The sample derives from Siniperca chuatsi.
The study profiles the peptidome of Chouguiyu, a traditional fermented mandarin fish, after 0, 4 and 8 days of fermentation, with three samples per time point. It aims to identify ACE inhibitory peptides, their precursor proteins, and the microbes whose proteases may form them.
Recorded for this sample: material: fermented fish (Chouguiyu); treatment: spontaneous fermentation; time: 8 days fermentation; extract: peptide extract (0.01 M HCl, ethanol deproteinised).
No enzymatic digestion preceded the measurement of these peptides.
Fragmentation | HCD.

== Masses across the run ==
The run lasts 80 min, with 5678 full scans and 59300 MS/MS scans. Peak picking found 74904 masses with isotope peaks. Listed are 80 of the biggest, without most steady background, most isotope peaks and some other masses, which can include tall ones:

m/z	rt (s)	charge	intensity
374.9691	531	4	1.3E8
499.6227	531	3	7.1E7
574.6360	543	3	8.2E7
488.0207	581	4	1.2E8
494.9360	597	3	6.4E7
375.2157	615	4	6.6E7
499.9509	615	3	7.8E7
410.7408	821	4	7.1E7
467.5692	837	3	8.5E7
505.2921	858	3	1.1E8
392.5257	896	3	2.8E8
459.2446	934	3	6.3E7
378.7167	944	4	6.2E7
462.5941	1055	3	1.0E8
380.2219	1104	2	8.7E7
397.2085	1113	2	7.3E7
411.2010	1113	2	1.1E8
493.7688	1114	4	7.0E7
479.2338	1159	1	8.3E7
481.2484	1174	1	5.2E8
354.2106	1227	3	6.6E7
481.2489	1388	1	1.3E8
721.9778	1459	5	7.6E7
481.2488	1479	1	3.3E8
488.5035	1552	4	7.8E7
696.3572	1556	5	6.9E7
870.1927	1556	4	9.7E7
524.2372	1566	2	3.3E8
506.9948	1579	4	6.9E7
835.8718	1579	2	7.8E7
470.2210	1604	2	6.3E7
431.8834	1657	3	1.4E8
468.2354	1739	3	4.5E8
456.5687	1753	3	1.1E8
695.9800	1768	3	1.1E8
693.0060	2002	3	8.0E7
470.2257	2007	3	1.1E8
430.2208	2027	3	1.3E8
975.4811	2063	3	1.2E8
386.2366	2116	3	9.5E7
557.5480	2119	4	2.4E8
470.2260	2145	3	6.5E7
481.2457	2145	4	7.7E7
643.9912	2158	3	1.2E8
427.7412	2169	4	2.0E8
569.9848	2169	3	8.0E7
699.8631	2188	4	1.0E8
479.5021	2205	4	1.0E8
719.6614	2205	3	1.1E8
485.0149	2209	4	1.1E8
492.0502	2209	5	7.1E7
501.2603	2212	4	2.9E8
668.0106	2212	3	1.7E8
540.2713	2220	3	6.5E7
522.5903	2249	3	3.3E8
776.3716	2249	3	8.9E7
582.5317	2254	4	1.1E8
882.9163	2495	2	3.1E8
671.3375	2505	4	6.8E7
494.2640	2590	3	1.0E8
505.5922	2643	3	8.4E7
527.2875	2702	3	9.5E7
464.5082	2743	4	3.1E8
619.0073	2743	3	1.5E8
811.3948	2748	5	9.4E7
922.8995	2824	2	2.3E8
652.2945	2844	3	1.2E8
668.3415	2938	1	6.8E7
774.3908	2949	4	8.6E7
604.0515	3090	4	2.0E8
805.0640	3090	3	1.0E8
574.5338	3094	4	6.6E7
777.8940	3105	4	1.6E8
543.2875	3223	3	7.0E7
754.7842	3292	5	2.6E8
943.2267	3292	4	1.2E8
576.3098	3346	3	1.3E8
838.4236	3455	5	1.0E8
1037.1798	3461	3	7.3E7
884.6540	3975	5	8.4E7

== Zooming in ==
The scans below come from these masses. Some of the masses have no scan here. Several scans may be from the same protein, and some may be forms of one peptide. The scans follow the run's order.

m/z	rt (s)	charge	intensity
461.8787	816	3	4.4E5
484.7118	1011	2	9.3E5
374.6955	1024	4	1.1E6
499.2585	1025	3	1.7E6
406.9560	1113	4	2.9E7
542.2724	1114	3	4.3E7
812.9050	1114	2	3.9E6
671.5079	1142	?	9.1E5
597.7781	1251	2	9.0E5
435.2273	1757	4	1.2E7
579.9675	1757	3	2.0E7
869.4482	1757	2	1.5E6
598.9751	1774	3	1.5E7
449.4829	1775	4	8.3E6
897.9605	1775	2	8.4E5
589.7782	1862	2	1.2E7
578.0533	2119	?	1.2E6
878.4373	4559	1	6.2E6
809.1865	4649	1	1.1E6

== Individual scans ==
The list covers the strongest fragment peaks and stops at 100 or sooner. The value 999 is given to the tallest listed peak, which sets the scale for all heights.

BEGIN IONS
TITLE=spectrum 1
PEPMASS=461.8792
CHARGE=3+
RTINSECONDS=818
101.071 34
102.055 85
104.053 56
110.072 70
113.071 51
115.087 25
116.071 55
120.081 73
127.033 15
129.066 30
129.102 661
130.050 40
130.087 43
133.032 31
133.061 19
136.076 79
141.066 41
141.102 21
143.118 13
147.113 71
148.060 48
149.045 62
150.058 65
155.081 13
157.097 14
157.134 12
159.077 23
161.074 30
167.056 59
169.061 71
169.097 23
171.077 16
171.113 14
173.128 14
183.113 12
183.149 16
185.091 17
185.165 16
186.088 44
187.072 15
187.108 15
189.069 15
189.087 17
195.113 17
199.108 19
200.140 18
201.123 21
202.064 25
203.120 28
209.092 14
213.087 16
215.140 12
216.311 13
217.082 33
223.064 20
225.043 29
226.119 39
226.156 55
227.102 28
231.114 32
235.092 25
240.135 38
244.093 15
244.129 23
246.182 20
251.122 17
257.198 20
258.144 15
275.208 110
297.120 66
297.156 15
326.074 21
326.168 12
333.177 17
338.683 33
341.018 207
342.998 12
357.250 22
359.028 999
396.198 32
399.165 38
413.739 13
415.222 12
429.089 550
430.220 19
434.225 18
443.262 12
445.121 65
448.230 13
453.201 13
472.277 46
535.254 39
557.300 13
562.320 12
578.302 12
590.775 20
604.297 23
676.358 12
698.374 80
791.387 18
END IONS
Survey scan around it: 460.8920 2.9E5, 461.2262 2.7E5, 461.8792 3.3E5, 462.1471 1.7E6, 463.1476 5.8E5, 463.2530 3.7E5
Potential peptides:
1) EGQFMDNKKASE (fairly confident)
Fragment annotation:
mz,ion
101.071,imm(Q)
102.055,a1
104.053,imm(M)
120.081,imm(F)
130.050,y1-H2O
148.060,y1
159.077,a2
169.061,b2-H2O
187.072,b2
217.082,y2-H2O
235.092,y2
297.120,b3-H2O
338.683,y6^2+
396.198,y7^2+
434.225,y4
453.201,y8-NH3^2+
535.254,y9^2+
562.320,y5
590.775,y10-NH3^2+
676.358,y6
791.387,y7

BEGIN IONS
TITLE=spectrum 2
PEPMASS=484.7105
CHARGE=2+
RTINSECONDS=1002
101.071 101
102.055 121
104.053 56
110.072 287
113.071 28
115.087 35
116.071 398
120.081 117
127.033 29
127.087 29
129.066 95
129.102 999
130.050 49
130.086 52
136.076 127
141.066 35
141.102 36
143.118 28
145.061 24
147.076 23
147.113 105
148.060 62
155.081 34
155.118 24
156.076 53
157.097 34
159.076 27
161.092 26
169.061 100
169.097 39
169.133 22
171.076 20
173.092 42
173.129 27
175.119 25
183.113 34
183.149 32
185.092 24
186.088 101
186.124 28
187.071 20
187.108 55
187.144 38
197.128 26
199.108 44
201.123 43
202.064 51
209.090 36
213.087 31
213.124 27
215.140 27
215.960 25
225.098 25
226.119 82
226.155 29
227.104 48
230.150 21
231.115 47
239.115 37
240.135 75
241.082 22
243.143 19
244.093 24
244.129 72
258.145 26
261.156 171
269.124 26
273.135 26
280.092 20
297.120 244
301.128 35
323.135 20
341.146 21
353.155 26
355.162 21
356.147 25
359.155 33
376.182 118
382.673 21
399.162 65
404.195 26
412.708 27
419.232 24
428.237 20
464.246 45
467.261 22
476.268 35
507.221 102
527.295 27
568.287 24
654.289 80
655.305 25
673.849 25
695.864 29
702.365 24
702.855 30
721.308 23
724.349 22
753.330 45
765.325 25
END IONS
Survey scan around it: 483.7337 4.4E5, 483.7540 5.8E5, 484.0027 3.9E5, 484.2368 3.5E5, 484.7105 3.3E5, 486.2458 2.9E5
Against scan 1, this peptide measures about 415.21 Da lighter. Shared peaks include scan 1's b2. Shifted by that mass: that scan's y5 to 147.113 (y1 here), y6 to 261.156 (y2 here), y7 to 376.182 (y3 here).
Potential peptides:
1) EGQFMDNK (confident)
Fragment annotation:
mz,ion
101.071,imm(Q)
102.055,a1
104.053,imm(M)
120.081,imm(F)
129.102,y1-H2O
130.086,y1-NH3
147.113,y1
159.076,a2
169.061,b2-H2O
187.071,b2
243.143,y2-H2O
244.129,y2-NH3
261.156,y2
297.120,b3-H2O
359.155,y3-NH3
376.182,y3
382.673,y6-H2O^2+
507.221,y4
654.289,y5
765.325,y6-NH3

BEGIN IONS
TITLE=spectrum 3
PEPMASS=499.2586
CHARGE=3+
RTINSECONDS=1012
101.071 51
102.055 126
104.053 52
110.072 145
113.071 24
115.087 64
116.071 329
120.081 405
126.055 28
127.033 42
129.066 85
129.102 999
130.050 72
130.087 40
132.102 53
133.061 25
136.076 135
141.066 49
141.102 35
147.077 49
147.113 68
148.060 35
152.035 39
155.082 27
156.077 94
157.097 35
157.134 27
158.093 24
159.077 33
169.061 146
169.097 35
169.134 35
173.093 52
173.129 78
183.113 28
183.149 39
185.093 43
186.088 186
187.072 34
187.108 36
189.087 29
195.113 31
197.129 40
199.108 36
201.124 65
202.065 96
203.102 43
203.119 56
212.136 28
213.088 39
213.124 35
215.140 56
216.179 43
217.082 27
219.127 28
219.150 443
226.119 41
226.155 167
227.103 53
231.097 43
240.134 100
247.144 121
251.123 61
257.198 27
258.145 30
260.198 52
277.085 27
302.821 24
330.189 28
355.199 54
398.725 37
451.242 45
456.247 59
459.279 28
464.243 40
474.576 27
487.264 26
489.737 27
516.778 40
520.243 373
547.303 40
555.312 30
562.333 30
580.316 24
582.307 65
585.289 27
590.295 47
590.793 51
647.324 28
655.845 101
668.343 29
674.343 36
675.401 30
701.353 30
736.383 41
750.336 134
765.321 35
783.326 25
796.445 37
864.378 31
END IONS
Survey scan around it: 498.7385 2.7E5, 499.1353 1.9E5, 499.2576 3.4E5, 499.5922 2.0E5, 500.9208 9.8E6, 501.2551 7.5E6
Potential peptides:
1) GQFMDNKKASEKL (confident)
Fragment annotation:
mz,ion
101.071,imm(Q)
102.055,imm(E)
104.053,imm(M)
120.081,imm(F)
132.102,y1
158.093,a2
169.061,b2-NH3
186.088,b2
260.198,y2
459.279,y8^2+
516.778,y9^2+
547.303,y5
582.307,y10^2+
647.324,y11-NH3^2+
655.845,y11^2+
675.401,y6

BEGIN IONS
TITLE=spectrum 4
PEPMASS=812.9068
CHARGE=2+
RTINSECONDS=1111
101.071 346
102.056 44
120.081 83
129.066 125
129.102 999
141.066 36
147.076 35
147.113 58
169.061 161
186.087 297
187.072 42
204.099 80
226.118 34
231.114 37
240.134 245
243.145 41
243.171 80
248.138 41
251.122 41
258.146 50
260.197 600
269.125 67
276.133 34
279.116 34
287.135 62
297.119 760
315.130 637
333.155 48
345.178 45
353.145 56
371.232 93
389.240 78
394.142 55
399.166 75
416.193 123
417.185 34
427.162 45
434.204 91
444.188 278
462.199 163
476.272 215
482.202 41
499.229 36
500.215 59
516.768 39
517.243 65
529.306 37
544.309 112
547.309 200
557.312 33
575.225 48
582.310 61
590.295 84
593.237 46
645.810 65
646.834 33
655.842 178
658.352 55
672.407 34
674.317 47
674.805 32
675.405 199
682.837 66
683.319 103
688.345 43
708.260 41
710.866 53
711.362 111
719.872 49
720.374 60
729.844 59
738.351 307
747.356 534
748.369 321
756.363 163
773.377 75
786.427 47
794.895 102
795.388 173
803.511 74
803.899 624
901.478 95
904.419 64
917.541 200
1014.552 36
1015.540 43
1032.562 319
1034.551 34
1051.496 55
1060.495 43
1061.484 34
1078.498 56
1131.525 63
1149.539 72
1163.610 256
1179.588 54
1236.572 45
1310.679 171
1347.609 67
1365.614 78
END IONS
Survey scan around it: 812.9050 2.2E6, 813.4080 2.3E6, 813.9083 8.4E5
Compared with scan 3, this peptide measures about 129.05 Da heavier. Recurring here: scan 3's y2, y5, y6, y10^2+ and y11^2+. Shifted by that mass: scan 3's b2 to 315.130 (b3 here).
Potential peptides:
1) EGQFMDNKKASEKL (confident)
Fragment annotation:
mz,ion
101.071,imm(Q)
102.056,a1
120.081,imm(F)
169.061,b2-H2O
186.087,GQ internal
187.072,b2
240.134,EK-H2O internal
243.145,NK internal
243.171,y2-NH3
248.138,QF-CO internal
251.122,FM-CO internal
258.146,EK internal
260.197,y2
276.133,QF internal
279.116,FM internal
287.135,a3
297.119,b3-H2O
315.130,b3
333.155,GQF internal
345.178,SEK internal
371.232,y3-H2O
389.240,y3
394.142,FMD internal
434.204,a4
444.188,b4-H2O
462.199,b4
476.272,y4
547.309,y5
575.225,b5-H2O
582.310,y10^2+
593.237,b5
646.834,y11-H2O^2+
655.842,y11^2+
675.405,y6
708.260,b6
710.866,y12-H2O^2+
711.362,y12-NH3^2+
719.872,y12^2+
720.374,y12^2+ 13C
738.351,b13-H2O^2+
747.356,b13^2+
803.899,precursor-H2O^2+
917.541,y8
1014.552,y9-H2O
1015.540,y9-NH3
1032.562,y9
1060.495,b9-H2O
1078.498,b9
1131.525,b10-H2O
1149.539,b10
1163.610,y10
1236.572,b11
1310.679,y11
1347.609,b12-H2O
1365.614,b12

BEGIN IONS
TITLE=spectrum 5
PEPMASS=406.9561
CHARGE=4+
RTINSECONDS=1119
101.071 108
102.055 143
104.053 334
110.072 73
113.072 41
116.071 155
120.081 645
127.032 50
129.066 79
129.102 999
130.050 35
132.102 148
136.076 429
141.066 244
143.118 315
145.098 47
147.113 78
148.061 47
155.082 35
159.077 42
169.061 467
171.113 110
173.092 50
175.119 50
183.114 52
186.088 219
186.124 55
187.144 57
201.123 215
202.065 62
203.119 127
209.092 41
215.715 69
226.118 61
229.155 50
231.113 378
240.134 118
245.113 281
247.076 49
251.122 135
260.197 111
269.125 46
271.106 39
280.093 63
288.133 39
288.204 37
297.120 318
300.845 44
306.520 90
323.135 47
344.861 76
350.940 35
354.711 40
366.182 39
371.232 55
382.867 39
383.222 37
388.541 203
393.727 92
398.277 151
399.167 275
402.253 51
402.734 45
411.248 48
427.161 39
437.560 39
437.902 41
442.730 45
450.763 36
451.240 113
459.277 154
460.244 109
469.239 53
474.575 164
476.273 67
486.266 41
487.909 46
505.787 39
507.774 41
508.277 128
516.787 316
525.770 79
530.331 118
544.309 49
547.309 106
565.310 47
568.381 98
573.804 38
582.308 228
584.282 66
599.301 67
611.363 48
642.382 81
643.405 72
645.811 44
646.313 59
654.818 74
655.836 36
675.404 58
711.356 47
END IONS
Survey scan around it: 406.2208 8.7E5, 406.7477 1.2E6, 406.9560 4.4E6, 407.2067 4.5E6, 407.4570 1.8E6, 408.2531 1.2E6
The same neutral mass as scan 4, at another charge and at about the same time. The peaks in common include that scan's y2, y4, y5, y6, y10^2+ and y11^2+.
Potential peptides:
1) EGQFMDNKKASEKL (confident)
Fragment annotation:
mz,ion
101.071,imm(Q)
102.055,a1
104.053,imm(M)
120.081,imm(F)
132.102,y1
159.077,a2
169.061,b2-H2O
260.197,y2
297.120,b3-H2O
306.520,y8^3+
344.861,y9^3+
371.232,y3-H2O
388.541,y10^3+
402.253,y7^2+
437.560,y11^3+
450.763,y8-NH3^2+
459.277,y8^2+
476.273,y4
486.266,DNKK internal
508.277,y9-NH3^2+
516.787,y9^2+
547.309,y5
582.308,y10^2+
655.836,y11^2+
675.404,y6
711.356,y12-NH3^2+

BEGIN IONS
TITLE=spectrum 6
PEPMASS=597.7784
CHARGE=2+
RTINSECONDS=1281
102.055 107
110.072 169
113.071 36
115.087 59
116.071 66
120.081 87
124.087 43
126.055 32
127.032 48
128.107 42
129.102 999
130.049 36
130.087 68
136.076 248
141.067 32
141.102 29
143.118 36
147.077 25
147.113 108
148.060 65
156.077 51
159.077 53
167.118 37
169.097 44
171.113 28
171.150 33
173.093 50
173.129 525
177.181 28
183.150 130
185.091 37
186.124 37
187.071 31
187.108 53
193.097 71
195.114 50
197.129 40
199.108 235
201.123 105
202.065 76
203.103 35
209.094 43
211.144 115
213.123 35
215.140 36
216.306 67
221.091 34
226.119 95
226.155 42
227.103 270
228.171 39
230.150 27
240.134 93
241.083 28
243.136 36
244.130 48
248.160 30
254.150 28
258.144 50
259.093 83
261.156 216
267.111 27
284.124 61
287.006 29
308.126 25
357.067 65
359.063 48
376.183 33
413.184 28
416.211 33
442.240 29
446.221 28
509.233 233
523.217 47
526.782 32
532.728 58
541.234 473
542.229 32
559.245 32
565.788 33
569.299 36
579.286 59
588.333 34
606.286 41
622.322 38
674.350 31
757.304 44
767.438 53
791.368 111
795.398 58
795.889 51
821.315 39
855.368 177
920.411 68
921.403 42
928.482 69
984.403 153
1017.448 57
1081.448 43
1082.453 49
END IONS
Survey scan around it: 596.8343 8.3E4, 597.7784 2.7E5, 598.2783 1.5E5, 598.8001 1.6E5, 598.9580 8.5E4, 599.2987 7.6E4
Compared with scan 2, this peptide measures about 226.14 Da heavier. The peaks in common include scan 2's y1, y2 and y3.
Potential peptides:
1) IPEGQFM[Oxidation]DNK (confident)
Fragment annotation:
mz,ion
102.055,imm(E)
120.081,imm(F)
129.102,y1-H2O
130.087,y1-NH3
147.113,y1
183.150,a2
211.144,b2
244.130,y2-NH3
261.156,y2
284.124,PEG internal
376.183,y3
509.233,y9-CH4SO^2+
523.217,y4
532.728,y9-NH3^2+
541.234,y9^2+
606.286,y5-CH4SO
791.368,y7-CH4SO
855.368,y7
920.411,y8-CH4SO
984.403,y8

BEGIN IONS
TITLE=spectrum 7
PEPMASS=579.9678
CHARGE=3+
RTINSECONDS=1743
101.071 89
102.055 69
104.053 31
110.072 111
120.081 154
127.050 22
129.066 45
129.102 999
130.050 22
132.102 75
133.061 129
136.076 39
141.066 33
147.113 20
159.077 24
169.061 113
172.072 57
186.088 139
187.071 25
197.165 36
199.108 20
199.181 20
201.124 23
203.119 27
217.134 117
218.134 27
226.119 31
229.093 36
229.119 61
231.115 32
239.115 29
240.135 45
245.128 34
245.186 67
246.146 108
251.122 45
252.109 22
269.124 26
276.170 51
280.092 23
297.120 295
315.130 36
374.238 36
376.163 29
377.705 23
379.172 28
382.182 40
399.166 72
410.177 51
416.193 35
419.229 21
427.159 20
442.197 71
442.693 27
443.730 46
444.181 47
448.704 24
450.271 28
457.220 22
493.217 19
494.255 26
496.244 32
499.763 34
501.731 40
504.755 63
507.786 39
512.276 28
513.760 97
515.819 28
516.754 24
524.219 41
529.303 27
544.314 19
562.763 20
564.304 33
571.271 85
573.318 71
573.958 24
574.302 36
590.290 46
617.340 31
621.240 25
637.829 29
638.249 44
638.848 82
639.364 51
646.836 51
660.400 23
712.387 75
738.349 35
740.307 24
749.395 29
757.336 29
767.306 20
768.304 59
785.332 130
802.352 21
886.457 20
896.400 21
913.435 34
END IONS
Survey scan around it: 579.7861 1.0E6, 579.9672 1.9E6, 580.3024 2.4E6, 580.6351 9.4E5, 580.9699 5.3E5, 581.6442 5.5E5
Relative to scan 4, this peptide measures about 113.08 Da heavier. Shared peaks include scan 4's b2 and b3. Moved by the same mass, divided by the ion's charge: that scan's y5 to 660.400 (y6 here), y10^2+ to 638.848 (y11^2+ here), y11^2+ to 712.387 (y12^2+ here).
Potential peptides:
1) EGQFMDNKKASEKLL (confident)
Fragment annotation:
mz,ion
101.071,imm(Q)
102.055,a1
104.053,imm(M)
120.081,imm(F)
132.102,y1
159.077,a2
169.061,b2-H2O
187.071,b2
245.186,y2
297.120,b3-H2O
315.130,b3
515.819,y9^2+
573.958,precursor-H2O^3+
638.848,y11^2+
660.400,y6
712.387,y12^2+
738.349,b13-H2O^2+

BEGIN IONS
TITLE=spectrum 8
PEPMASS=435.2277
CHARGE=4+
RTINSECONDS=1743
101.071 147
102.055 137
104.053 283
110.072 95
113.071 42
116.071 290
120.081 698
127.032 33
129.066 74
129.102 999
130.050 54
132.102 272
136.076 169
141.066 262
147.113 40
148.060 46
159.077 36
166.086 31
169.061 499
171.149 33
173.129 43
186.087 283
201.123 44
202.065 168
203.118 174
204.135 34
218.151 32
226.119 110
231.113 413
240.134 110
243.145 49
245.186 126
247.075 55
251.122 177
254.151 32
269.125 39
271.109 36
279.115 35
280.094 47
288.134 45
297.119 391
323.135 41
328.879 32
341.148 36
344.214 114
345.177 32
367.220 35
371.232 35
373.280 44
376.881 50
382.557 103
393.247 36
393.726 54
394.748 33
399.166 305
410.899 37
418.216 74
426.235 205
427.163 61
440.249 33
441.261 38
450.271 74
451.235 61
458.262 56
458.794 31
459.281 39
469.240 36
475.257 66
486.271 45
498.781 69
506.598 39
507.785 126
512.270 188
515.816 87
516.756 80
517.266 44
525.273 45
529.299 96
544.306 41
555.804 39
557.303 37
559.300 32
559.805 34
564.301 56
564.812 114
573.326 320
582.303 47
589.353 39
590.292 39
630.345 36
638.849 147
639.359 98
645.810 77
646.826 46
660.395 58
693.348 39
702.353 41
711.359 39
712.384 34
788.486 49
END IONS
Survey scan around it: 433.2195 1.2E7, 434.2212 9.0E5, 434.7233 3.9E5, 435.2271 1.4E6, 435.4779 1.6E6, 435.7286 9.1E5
The same neutral mass as scan 7, at another charge and at about the same time. The peaks in common include scan 7's y1, y2, y6, y9^2+, y11^2+ and y12^2+.
Potential peptides:
1) EGQFMDNKKASEKLL (confident)
Fragment annotation:
mz,ion
101.071,imm(Q)
102.055,a1
104.053,imm(M)
120.081,imm(F)
132.102,y1
159.077,a2
169.061,b2-H2O
245.186,y2
297.119,b3-H2O
344.214,y9^3+
345.177,SEK internal
373.280,y3
382.557,y10^3+
394.748,y7^2+
426.235,y11^3+
458.262,SEKL internal
458.794,y8^2+
475.257,y12^3+
515.816,y9^2+
564.812,y10-NH3^2+
573.326,y10^2+
589.353,y5
638.849,y11^2+
660.395,y6
712.384,y12^2+
788.486,y7

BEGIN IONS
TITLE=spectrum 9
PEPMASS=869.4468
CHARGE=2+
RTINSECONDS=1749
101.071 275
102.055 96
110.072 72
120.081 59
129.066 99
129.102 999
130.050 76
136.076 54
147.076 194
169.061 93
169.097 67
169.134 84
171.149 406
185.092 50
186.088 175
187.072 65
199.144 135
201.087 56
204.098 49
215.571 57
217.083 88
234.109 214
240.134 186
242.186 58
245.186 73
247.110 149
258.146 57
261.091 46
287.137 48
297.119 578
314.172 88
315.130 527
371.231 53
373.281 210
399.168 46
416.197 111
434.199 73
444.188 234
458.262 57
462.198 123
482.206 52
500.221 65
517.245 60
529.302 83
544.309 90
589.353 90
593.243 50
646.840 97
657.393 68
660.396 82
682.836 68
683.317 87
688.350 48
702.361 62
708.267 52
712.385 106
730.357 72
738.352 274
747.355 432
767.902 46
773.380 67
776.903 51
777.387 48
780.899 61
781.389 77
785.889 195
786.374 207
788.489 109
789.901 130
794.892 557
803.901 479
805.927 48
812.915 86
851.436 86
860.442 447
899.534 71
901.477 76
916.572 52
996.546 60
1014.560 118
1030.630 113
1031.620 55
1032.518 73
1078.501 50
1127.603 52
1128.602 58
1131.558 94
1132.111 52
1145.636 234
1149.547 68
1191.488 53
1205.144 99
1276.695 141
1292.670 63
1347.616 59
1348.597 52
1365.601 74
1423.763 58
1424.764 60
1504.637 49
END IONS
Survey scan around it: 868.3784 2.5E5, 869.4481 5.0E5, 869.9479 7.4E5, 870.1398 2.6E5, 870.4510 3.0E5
Same neutral mass as scan 7, at another charge and at about the same time. Shared peaks include that scan's b2, b3, y2, y6 and y12^2+.
Potential peptides:
1) EGQFMDNKKASEKLL (confident)
Fragment annotation:
mz,ion
101.071,imm(Q)
102.055,a1
120.081,imm(F)
169.061,b2-H2O
186.088,GQ internal
187.072,b2
217.083,SE internal
240.134,EK-H2O internal
242.186,KL internal
245.186,y2
258.146,EK internal
287.137,a3
297.119,b3-H2O
315.130,b3
371.231,EKL internal
373.281,y3
444.188,b4-H2O
458.262,SEKL internal
462.198,b4
589.353,y5
593.243,b5
660.396,y6
683.317,b12^2+
708.267,b6
712.385,y12^2+
738.352,b13-H2O^2+
747.355,b13^2+
767.902,y13-NH3^2+
788.489,y7
794.892,b14-H2O^2+
803.901,b14^2+
860.442,precursor-H2O^2+
916.572,y8
1030.630,y9
1078.501,b9
1149.547,b10
1276.695,y11
1347.616,b12-H2O
1348.597,b12-NH3
1365.601,b12
1423.763,y12
1424.764,y12 13C

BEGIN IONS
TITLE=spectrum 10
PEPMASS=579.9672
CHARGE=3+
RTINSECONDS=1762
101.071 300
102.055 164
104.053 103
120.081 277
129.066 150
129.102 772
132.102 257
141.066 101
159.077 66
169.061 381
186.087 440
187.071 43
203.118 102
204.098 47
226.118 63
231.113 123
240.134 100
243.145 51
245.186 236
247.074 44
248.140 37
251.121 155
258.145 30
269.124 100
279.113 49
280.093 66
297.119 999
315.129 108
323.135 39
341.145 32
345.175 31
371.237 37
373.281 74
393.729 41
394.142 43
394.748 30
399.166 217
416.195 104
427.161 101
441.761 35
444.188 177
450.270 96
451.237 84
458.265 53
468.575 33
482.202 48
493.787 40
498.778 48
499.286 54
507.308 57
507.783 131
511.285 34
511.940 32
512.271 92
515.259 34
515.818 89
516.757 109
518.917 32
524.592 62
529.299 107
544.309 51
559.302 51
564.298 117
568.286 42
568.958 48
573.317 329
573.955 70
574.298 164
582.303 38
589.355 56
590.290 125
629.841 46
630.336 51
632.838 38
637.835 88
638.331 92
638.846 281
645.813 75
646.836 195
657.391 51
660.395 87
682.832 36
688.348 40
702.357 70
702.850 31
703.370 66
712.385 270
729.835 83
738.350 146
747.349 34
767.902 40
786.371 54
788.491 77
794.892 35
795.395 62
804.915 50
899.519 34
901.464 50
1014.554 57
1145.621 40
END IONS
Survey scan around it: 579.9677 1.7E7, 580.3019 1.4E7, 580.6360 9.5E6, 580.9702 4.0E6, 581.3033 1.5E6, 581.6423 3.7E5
The same neutral mass as scan 9, at another charge and at about the same time. Shared peaks include that scan's b3, b13^2+, y2, y3, y5, y6, y7 and y12^2+.
Potential peptides:
1) EGQFMDNKKASEKLL (confident)
Fragment annotation:
mz,ion
101.071,imm(Q)
102.055,a1
104.053,imm(M)
120.081,imm(F)
132.102,y1
159.077,a2
169.061,b2-H2O
186.087,GQ internal
187.071,b2
240.134,EK-H2O internal
243.145,NK internal
245.186,y2
247.074,MD internal
258.145,EK internal
297.119,b3-H2O
315.129,b3
345.175,SEK internal
373.281,y3
394.142,FMD internal
394.748,y7^2+
444.188,b4-H2O
458.265,SEKL internal
507.308,y9-NH3^2+
515.818,y9^2+
573.955,precursor-H2O^3+
574.298,precursor-NH3^3+
589.355,y5
629.841,y11-H2O^2+
630.336,y11-NH3^2+
638.846,y11^2+
660.395,y6
703.370,y12-H2O^2+
712.385,y12^2+
738.350,b13-H2O^2+
747.349,b13^2+
767.902,y13-NH3^2+
788.491,y7
794.892,b14-H2O^2+
795.395,b14-NH3^2+
804.915,y14^2+

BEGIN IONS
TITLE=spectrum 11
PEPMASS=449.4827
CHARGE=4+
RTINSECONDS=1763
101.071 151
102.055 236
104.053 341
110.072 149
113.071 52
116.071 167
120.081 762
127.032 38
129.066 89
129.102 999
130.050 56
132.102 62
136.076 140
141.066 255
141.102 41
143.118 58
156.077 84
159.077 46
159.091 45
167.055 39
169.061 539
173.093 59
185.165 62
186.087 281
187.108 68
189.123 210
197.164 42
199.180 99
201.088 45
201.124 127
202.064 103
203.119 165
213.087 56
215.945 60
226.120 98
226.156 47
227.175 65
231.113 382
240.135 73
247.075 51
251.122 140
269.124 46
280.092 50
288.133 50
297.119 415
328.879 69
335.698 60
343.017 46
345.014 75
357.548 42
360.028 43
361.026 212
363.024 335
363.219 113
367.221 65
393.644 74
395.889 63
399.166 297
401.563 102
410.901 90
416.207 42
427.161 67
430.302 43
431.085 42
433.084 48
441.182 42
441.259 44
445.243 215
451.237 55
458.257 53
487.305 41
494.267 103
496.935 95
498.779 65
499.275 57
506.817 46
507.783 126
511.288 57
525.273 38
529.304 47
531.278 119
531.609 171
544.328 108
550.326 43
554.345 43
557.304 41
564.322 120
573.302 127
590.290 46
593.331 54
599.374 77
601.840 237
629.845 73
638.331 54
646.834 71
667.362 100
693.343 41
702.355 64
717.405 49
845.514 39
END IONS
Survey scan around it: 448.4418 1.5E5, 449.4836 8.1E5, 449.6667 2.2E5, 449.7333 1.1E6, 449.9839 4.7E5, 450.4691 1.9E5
Relative to scan 8, this peptide measures about 57.02 Da heavier. Shifted by that mass, divided by the ion's charge: that scan's y1 to 189.123 (y2 here), y3 to 430.302 (y4 here), y6 to 717.405 (y7 here), y7 to 845.514 (y8 here), y8^2+ to 487.305 (y9^2+ here).
Potential peptides:
1) EGQFMDNKKASEKLLG (confident)
Fragment annotation:
mz,ion
101.071,imm(Q)
102.055,a1
104.053,imm(M)
120.081,imm(F)
159.077,a2
169.061,b2-H2O
189.123,y2
297.119,b3-H2O
363.219,y10^3+
401.563,y11^3+
430.302,y4
445.243,y12^3+
458.257,SEKL internal
487.305,y9^2+
494.267,y13^3+
544.328,y10^2+
593.331,y11-NH3^2+
601.840,y11^2+
667.362,y12^2+
717.405,y7
845.514,y8

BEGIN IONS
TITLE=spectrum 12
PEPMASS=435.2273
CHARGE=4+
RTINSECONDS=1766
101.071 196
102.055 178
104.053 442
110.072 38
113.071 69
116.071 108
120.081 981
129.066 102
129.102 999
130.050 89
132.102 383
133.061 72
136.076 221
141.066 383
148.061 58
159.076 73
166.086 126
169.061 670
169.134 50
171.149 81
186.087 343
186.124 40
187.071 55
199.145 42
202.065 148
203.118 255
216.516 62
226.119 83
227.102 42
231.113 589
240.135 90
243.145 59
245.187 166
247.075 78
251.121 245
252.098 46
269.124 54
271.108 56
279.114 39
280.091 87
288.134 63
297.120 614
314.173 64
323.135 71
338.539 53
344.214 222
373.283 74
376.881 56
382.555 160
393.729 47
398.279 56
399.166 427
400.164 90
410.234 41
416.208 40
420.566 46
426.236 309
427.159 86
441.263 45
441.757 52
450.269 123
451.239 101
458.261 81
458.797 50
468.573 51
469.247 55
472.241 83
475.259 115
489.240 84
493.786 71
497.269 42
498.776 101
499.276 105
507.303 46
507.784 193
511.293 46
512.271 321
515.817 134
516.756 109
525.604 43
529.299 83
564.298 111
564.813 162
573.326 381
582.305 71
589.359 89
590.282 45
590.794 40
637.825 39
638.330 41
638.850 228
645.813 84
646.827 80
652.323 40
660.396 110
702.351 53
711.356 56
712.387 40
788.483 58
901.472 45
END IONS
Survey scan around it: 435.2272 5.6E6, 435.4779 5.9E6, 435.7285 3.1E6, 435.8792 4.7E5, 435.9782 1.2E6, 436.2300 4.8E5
Same neutral mass as scan 10, at another charge and at about the same time. Shared peaks include scan 10's y2, y3, y5, y6, y7, y9^2+, y11^2+ and y12^2+.
Potential peptides:
1) EGQFMDNKKASEKLL (confident)
Fragment annotation:
mz,ion
101.071,imm(Q)
102.055,a1
104.053,imm(M)
120.081,imm(F)
132.102,y1
159.076,a2
169.061,b2-H2O
186.087,GQ internal
187.071,b2
243.145,NK internal
245.187,y2
247.075,MD internal
251.121,FM-CO internal
279.114,FM internal
297.120,b3-H2O
344.214,y9^3+
373.283,y3
382.555,y10^3+
426.236,y11^3+
458.261,SEKL internal
458.797,y8^2+
475.259,y12^3+
507.303,y9-NH3^2+
515.817,y9^2+
564.813,y10-NH3^2+
573.326,y10^2+
589.359,y5
638.850,y11^2+
660.396,y6
712.387,y12^2+
788.483,y7

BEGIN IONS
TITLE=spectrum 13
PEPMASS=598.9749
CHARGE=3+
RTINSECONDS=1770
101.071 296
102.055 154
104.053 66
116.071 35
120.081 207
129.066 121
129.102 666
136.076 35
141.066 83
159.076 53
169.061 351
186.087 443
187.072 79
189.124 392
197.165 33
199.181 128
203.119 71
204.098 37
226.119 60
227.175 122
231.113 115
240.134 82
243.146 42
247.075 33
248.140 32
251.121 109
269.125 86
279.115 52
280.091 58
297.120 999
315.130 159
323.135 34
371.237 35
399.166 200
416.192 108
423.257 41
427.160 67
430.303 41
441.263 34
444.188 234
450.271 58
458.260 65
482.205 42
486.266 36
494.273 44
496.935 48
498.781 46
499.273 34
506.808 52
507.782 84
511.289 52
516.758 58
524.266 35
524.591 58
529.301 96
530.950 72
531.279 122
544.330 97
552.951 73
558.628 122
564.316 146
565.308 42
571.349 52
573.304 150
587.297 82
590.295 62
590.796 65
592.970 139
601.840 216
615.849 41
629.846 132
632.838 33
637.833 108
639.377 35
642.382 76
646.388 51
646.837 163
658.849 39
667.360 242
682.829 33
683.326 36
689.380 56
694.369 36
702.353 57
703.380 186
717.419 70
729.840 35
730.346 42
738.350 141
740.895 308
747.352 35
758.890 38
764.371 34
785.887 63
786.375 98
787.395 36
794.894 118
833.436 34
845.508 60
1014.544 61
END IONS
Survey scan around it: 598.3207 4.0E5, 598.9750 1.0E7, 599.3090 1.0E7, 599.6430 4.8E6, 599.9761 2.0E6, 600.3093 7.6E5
The same neutral mass as scan 11, at another charge and at about the same time. Recurring here: that scan's y2, y4, y7, y8, y10^2+, y11^2+ and y12^2+.
Potential peptides:
1) EGQFMDNKKASEKLLG (confident)
Fragment annotation:
mz,ion
101.071,imm(Q)
102.055,a1
104.053,imm(M)
120.081,imm(F)
159.076,a2
169.061,b2-H2O
186.087,GQ internal
187.072,b2
189.124,y2
199.181,LL-CO internal
227.175,LL internal
243.146,NK internal
247.075,MD internal
251.121,FM-CO internal
279.115,FM internal
297.120,b3-H2O
315.130,b3
423.257,y8^2+
430.303,y4
444.188,b4-H2O
458.260,SEKL internal
486.266,DNKK internal
544.330,y10^2+
592.970,precursor-H2O^3+
601.840,y11^2+
658.849,y12-NH3^2+
667.360,y12^2+
717.419,y7
738.350,b13-H2O^2+
740.895,y13^2+
747.352,b13^2+
794.894,b14-H2O^2+
833.436,y15^2+
845.508,y8

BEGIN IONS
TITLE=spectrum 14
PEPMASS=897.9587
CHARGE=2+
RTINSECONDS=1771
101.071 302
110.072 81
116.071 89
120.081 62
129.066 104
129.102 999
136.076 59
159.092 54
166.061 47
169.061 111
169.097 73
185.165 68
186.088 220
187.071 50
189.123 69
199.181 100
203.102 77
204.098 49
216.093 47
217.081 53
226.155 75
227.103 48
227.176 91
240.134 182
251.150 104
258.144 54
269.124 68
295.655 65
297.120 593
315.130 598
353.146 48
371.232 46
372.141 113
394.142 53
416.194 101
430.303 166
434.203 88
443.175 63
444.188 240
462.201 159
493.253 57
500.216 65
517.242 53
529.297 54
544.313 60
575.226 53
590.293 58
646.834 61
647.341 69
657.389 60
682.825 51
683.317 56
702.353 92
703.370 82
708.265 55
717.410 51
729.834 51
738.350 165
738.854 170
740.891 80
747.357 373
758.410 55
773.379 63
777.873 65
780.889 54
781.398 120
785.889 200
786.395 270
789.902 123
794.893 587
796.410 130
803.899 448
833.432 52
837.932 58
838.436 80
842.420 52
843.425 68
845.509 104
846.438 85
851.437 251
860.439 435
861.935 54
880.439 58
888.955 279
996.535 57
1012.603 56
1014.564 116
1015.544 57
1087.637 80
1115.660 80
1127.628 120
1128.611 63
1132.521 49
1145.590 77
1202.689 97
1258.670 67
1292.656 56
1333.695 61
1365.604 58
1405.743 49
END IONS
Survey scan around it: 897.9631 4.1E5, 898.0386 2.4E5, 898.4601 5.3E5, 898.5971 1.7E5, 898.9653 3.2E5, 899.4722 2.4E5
The same neutral mass as scan 13, at another charge and at about the same time. Shared peaks include scan 13's b3, b13^2+, y2, y4, y7, y8, y13^2+ and y15^2+.
Potential peptides:
1) EGQFMDNKKASEKLLG (confident)
Fragment annotation:
mz,ion
101.071,imm(Q)
120.081,imm(F)
169.061,b2-H2O
186.088,GQ internal
187.071,b2
189.123,y2
199.181,LL-CO internal
217.081,SE internal
227.176,LL internal
240.134,EK-H2O internal
258.144,EK internal
297.120,b3-H2O
315.130,b3
371.232,EKL internal
394.142,FMD internal
430.303,y4
434.203,a4
444.188,b4-H2O
462.201,b4
575.226,b5-H2O
683.317,b12^2+
708.265,b6
717.410,y7
738.350,b13-H2O^2+
738.854,b13-NH3^2+
740.891,y13^2+
747.357,b13^2+
794.893,b14-H2O^2+
796.410,y14-NH3^2+
803.899,b14^2+
833.432,y15^2+
845.509,y8
851.437,b15-H2O^2+
860.439,b15^2+
888.955,precursor-H2O^2+
1087.637,y10
1132.521,b10-NH3
1202.689,y11
1333.695,y12
1365.604,b12

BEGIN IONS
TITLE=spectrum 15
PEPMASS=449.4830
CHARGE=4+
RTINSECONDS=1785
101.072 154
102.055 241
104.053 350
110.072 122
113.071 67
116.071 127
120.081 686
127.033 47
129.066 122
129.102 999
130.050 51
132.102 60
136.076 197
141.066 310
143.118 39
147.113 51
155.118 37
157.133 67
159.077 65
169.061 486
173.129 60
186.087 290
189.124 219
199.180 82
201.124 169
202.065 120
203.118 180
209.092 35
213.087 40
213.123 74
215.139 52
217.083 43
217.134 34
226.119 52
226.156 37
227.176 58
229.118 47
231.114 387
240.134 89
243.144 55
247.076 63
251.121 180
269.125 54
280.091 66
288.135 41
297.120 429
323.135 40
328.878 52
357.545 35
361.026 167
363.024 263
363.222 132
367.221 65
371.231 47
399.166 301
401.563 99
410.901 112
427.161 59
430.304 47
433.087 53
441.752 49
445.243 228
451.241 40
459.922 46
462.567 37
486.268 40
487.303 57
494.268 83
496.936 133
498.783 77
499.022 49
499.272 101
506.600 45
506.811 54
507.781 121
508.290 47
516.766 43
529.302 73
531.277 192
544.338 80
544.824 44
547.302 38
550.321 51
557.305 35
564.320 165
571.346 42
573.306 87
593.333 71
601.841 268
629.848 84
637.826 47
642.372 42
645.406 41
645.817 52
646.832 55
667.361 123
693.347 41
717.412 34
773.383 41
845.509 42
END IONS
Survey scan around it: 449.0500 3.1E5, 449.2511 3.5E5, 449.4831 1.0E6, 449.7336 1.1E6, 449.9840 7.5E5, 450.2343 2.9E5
Same neutral mass as scan 13, in a different charge state and at about the same time. The peaks in common include that scan's y2, y4, y7, y8, y11^2+ and y12^2+.
Potential peptides:
1) EGQFMDNKKASEKLLG (confident)
Fragment annotation:
mz,ion
101.072,imm(Q)
102.055,a1
104.053,imm(M)
120.081,imm(F)
159.077,a2
169.061,b2-H2O
189.124,y2
297.120,b3-H2O
363.222,y10^3+
371.231,EKL internal
401.563,y11^3+
430.304,y4
445.243,y12^3+
486.268,DNKK internal
487.303,y9^2+
494.268,y13^3+
593.333,y11-NH3^2+
601.841,y11^2+
667.361,y12^2+
717.412,y7
845.509,y8

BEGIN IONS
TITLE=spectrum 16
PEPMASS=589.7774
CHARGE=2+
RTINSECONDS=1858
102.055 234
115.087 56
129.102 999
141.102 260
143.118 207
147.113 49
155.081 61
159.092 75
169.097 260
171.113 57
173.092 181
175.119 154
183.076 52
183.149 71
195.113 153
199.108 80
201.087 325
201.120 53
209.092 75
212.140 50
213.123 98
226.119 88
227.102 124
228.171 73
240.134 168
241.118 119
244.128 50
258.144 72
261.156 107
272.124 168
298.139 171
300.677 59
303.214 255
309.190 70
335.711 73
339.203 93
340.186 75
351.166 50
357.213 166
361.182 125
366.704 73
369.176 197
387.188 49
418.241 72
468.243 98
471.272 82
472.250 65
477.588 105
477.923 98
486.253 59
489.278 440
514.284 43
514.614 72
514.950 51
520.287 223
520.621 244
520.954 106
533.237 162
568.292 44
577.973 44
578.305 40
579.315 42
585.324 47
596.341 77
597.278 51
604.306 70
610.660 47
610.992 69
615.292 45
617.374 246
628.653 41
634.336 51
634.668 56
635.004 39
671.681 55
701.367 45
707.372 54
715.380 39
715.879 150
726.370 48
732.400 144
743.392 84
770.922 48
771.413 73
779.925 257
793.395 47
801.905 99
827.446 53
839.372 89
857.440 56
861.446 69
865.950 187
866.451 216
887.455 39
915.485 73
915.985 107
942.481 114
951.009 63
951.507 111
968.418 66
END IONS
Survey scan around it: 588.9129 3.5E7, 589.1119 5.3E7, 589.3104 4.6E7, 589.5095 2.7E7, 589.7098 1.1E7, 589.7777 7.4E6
Against scan 6, this peptide measures about 16.00 Da lighter. Shared peaks include scan 6's y1 and y2. Moved by the same mass, divided by the ion's charge: scan 6's y7 to 839.372, y8 to 968.418, y9^2+ to 533.237.
Potential peptides:
1) IPEGQFMDNK (fairly confident)
Fragment annotation:
mz,ion
102.055,imm(E)
129.102,y1-H2O
147.113,y1
183.149,a2
244.128,y2-NH3
261.156,y2
340.186,b3
533.237,y9^2+
839.372,y7
968.418,y8

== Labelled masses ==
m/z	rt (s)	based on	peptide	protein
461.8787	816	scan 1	EGQFMDNKKASE	Fast skeletal muscle myosin heavy chain isoform 3 (G0YU50)
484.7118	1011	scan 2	EGQFMDNK	Fast skeletal muscle myosin heavy chain isoform 3 (G0YU50)
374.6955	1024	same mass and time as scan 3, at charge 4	GQFMDNKKASEKL	Fast skeletal muscle myosin heavy chain isoform 3 (G0YU50)
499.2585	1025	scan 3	GQFMDNKKASEKL	Fast skeletal muscle myosin heavy chain isoform 3 (G0YU50)
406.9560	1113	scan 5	EGQFMDNKKASEKL	Fast skeletal muscle myosin heavy chain isoform 3 (G0YU50)
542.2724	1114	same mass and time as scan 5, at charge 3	EGQFMDNKKASEKL	Fast skeletal muscle myosin heavy chain isoform 3 (G0YU50)
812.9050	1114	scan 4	EGQFMDNKKASEKL	Fast skeletal muscle myosin heavy chain isoform 3 (G0YU50)
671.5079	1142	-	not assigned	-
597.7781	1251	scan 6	IPEGQFM[Oxidation]DNK	Fast skeletal muscle myosin heavy chain isoform 3 (G0YU50)
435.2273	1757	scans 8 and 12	EGQFMDNKKASEKLL	Fast skeletal muscle myosin heavy chain isoform 3 (G0YU50)
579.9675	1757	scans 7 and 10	EGQFMDNKKASEKLL	Fast skeletal muscle myosin heavy chain isoform 3 (G0YU50)
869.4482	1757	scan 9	EGQFMDNKKASEKLL	Fast skeletal muscle myosin heavy chain isoform 3 (G0YU50)
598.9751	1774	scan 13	EGQFMDNKKASEKLLG	Fast skeletal muscle myosin heavy chain isoform 3 (G0YU50)
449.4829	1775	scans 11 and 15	EGQFMDNKKASEKLLG	Fast skeletal muscle myosin heavy chain isoform 3 (G0YU50)
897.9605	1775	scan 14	EGQFMDNKKASEKLLG	Fast skeletal muscle myosin heavy chain isoform 3 (G0YU50)
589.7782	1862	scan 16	IPEGQFMDNK	Fast skeletal muscle myosin heavy chain isoform 3 (G0YU50)
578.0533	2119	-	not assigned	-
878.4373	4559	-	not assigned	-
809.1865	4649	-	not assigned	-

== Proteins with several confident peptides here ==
- Scans 1, 2, 3, 4, 5, 6, 7, 8, 9, 10, 11, 12, 13, 14, 15 and 16: 7 peptides of Fast skeletal muscle myosin heavy chain isoform 3 (G0YU50, Siniperca chuatsi). These scans cover residues 733-750 of its 1937 residues.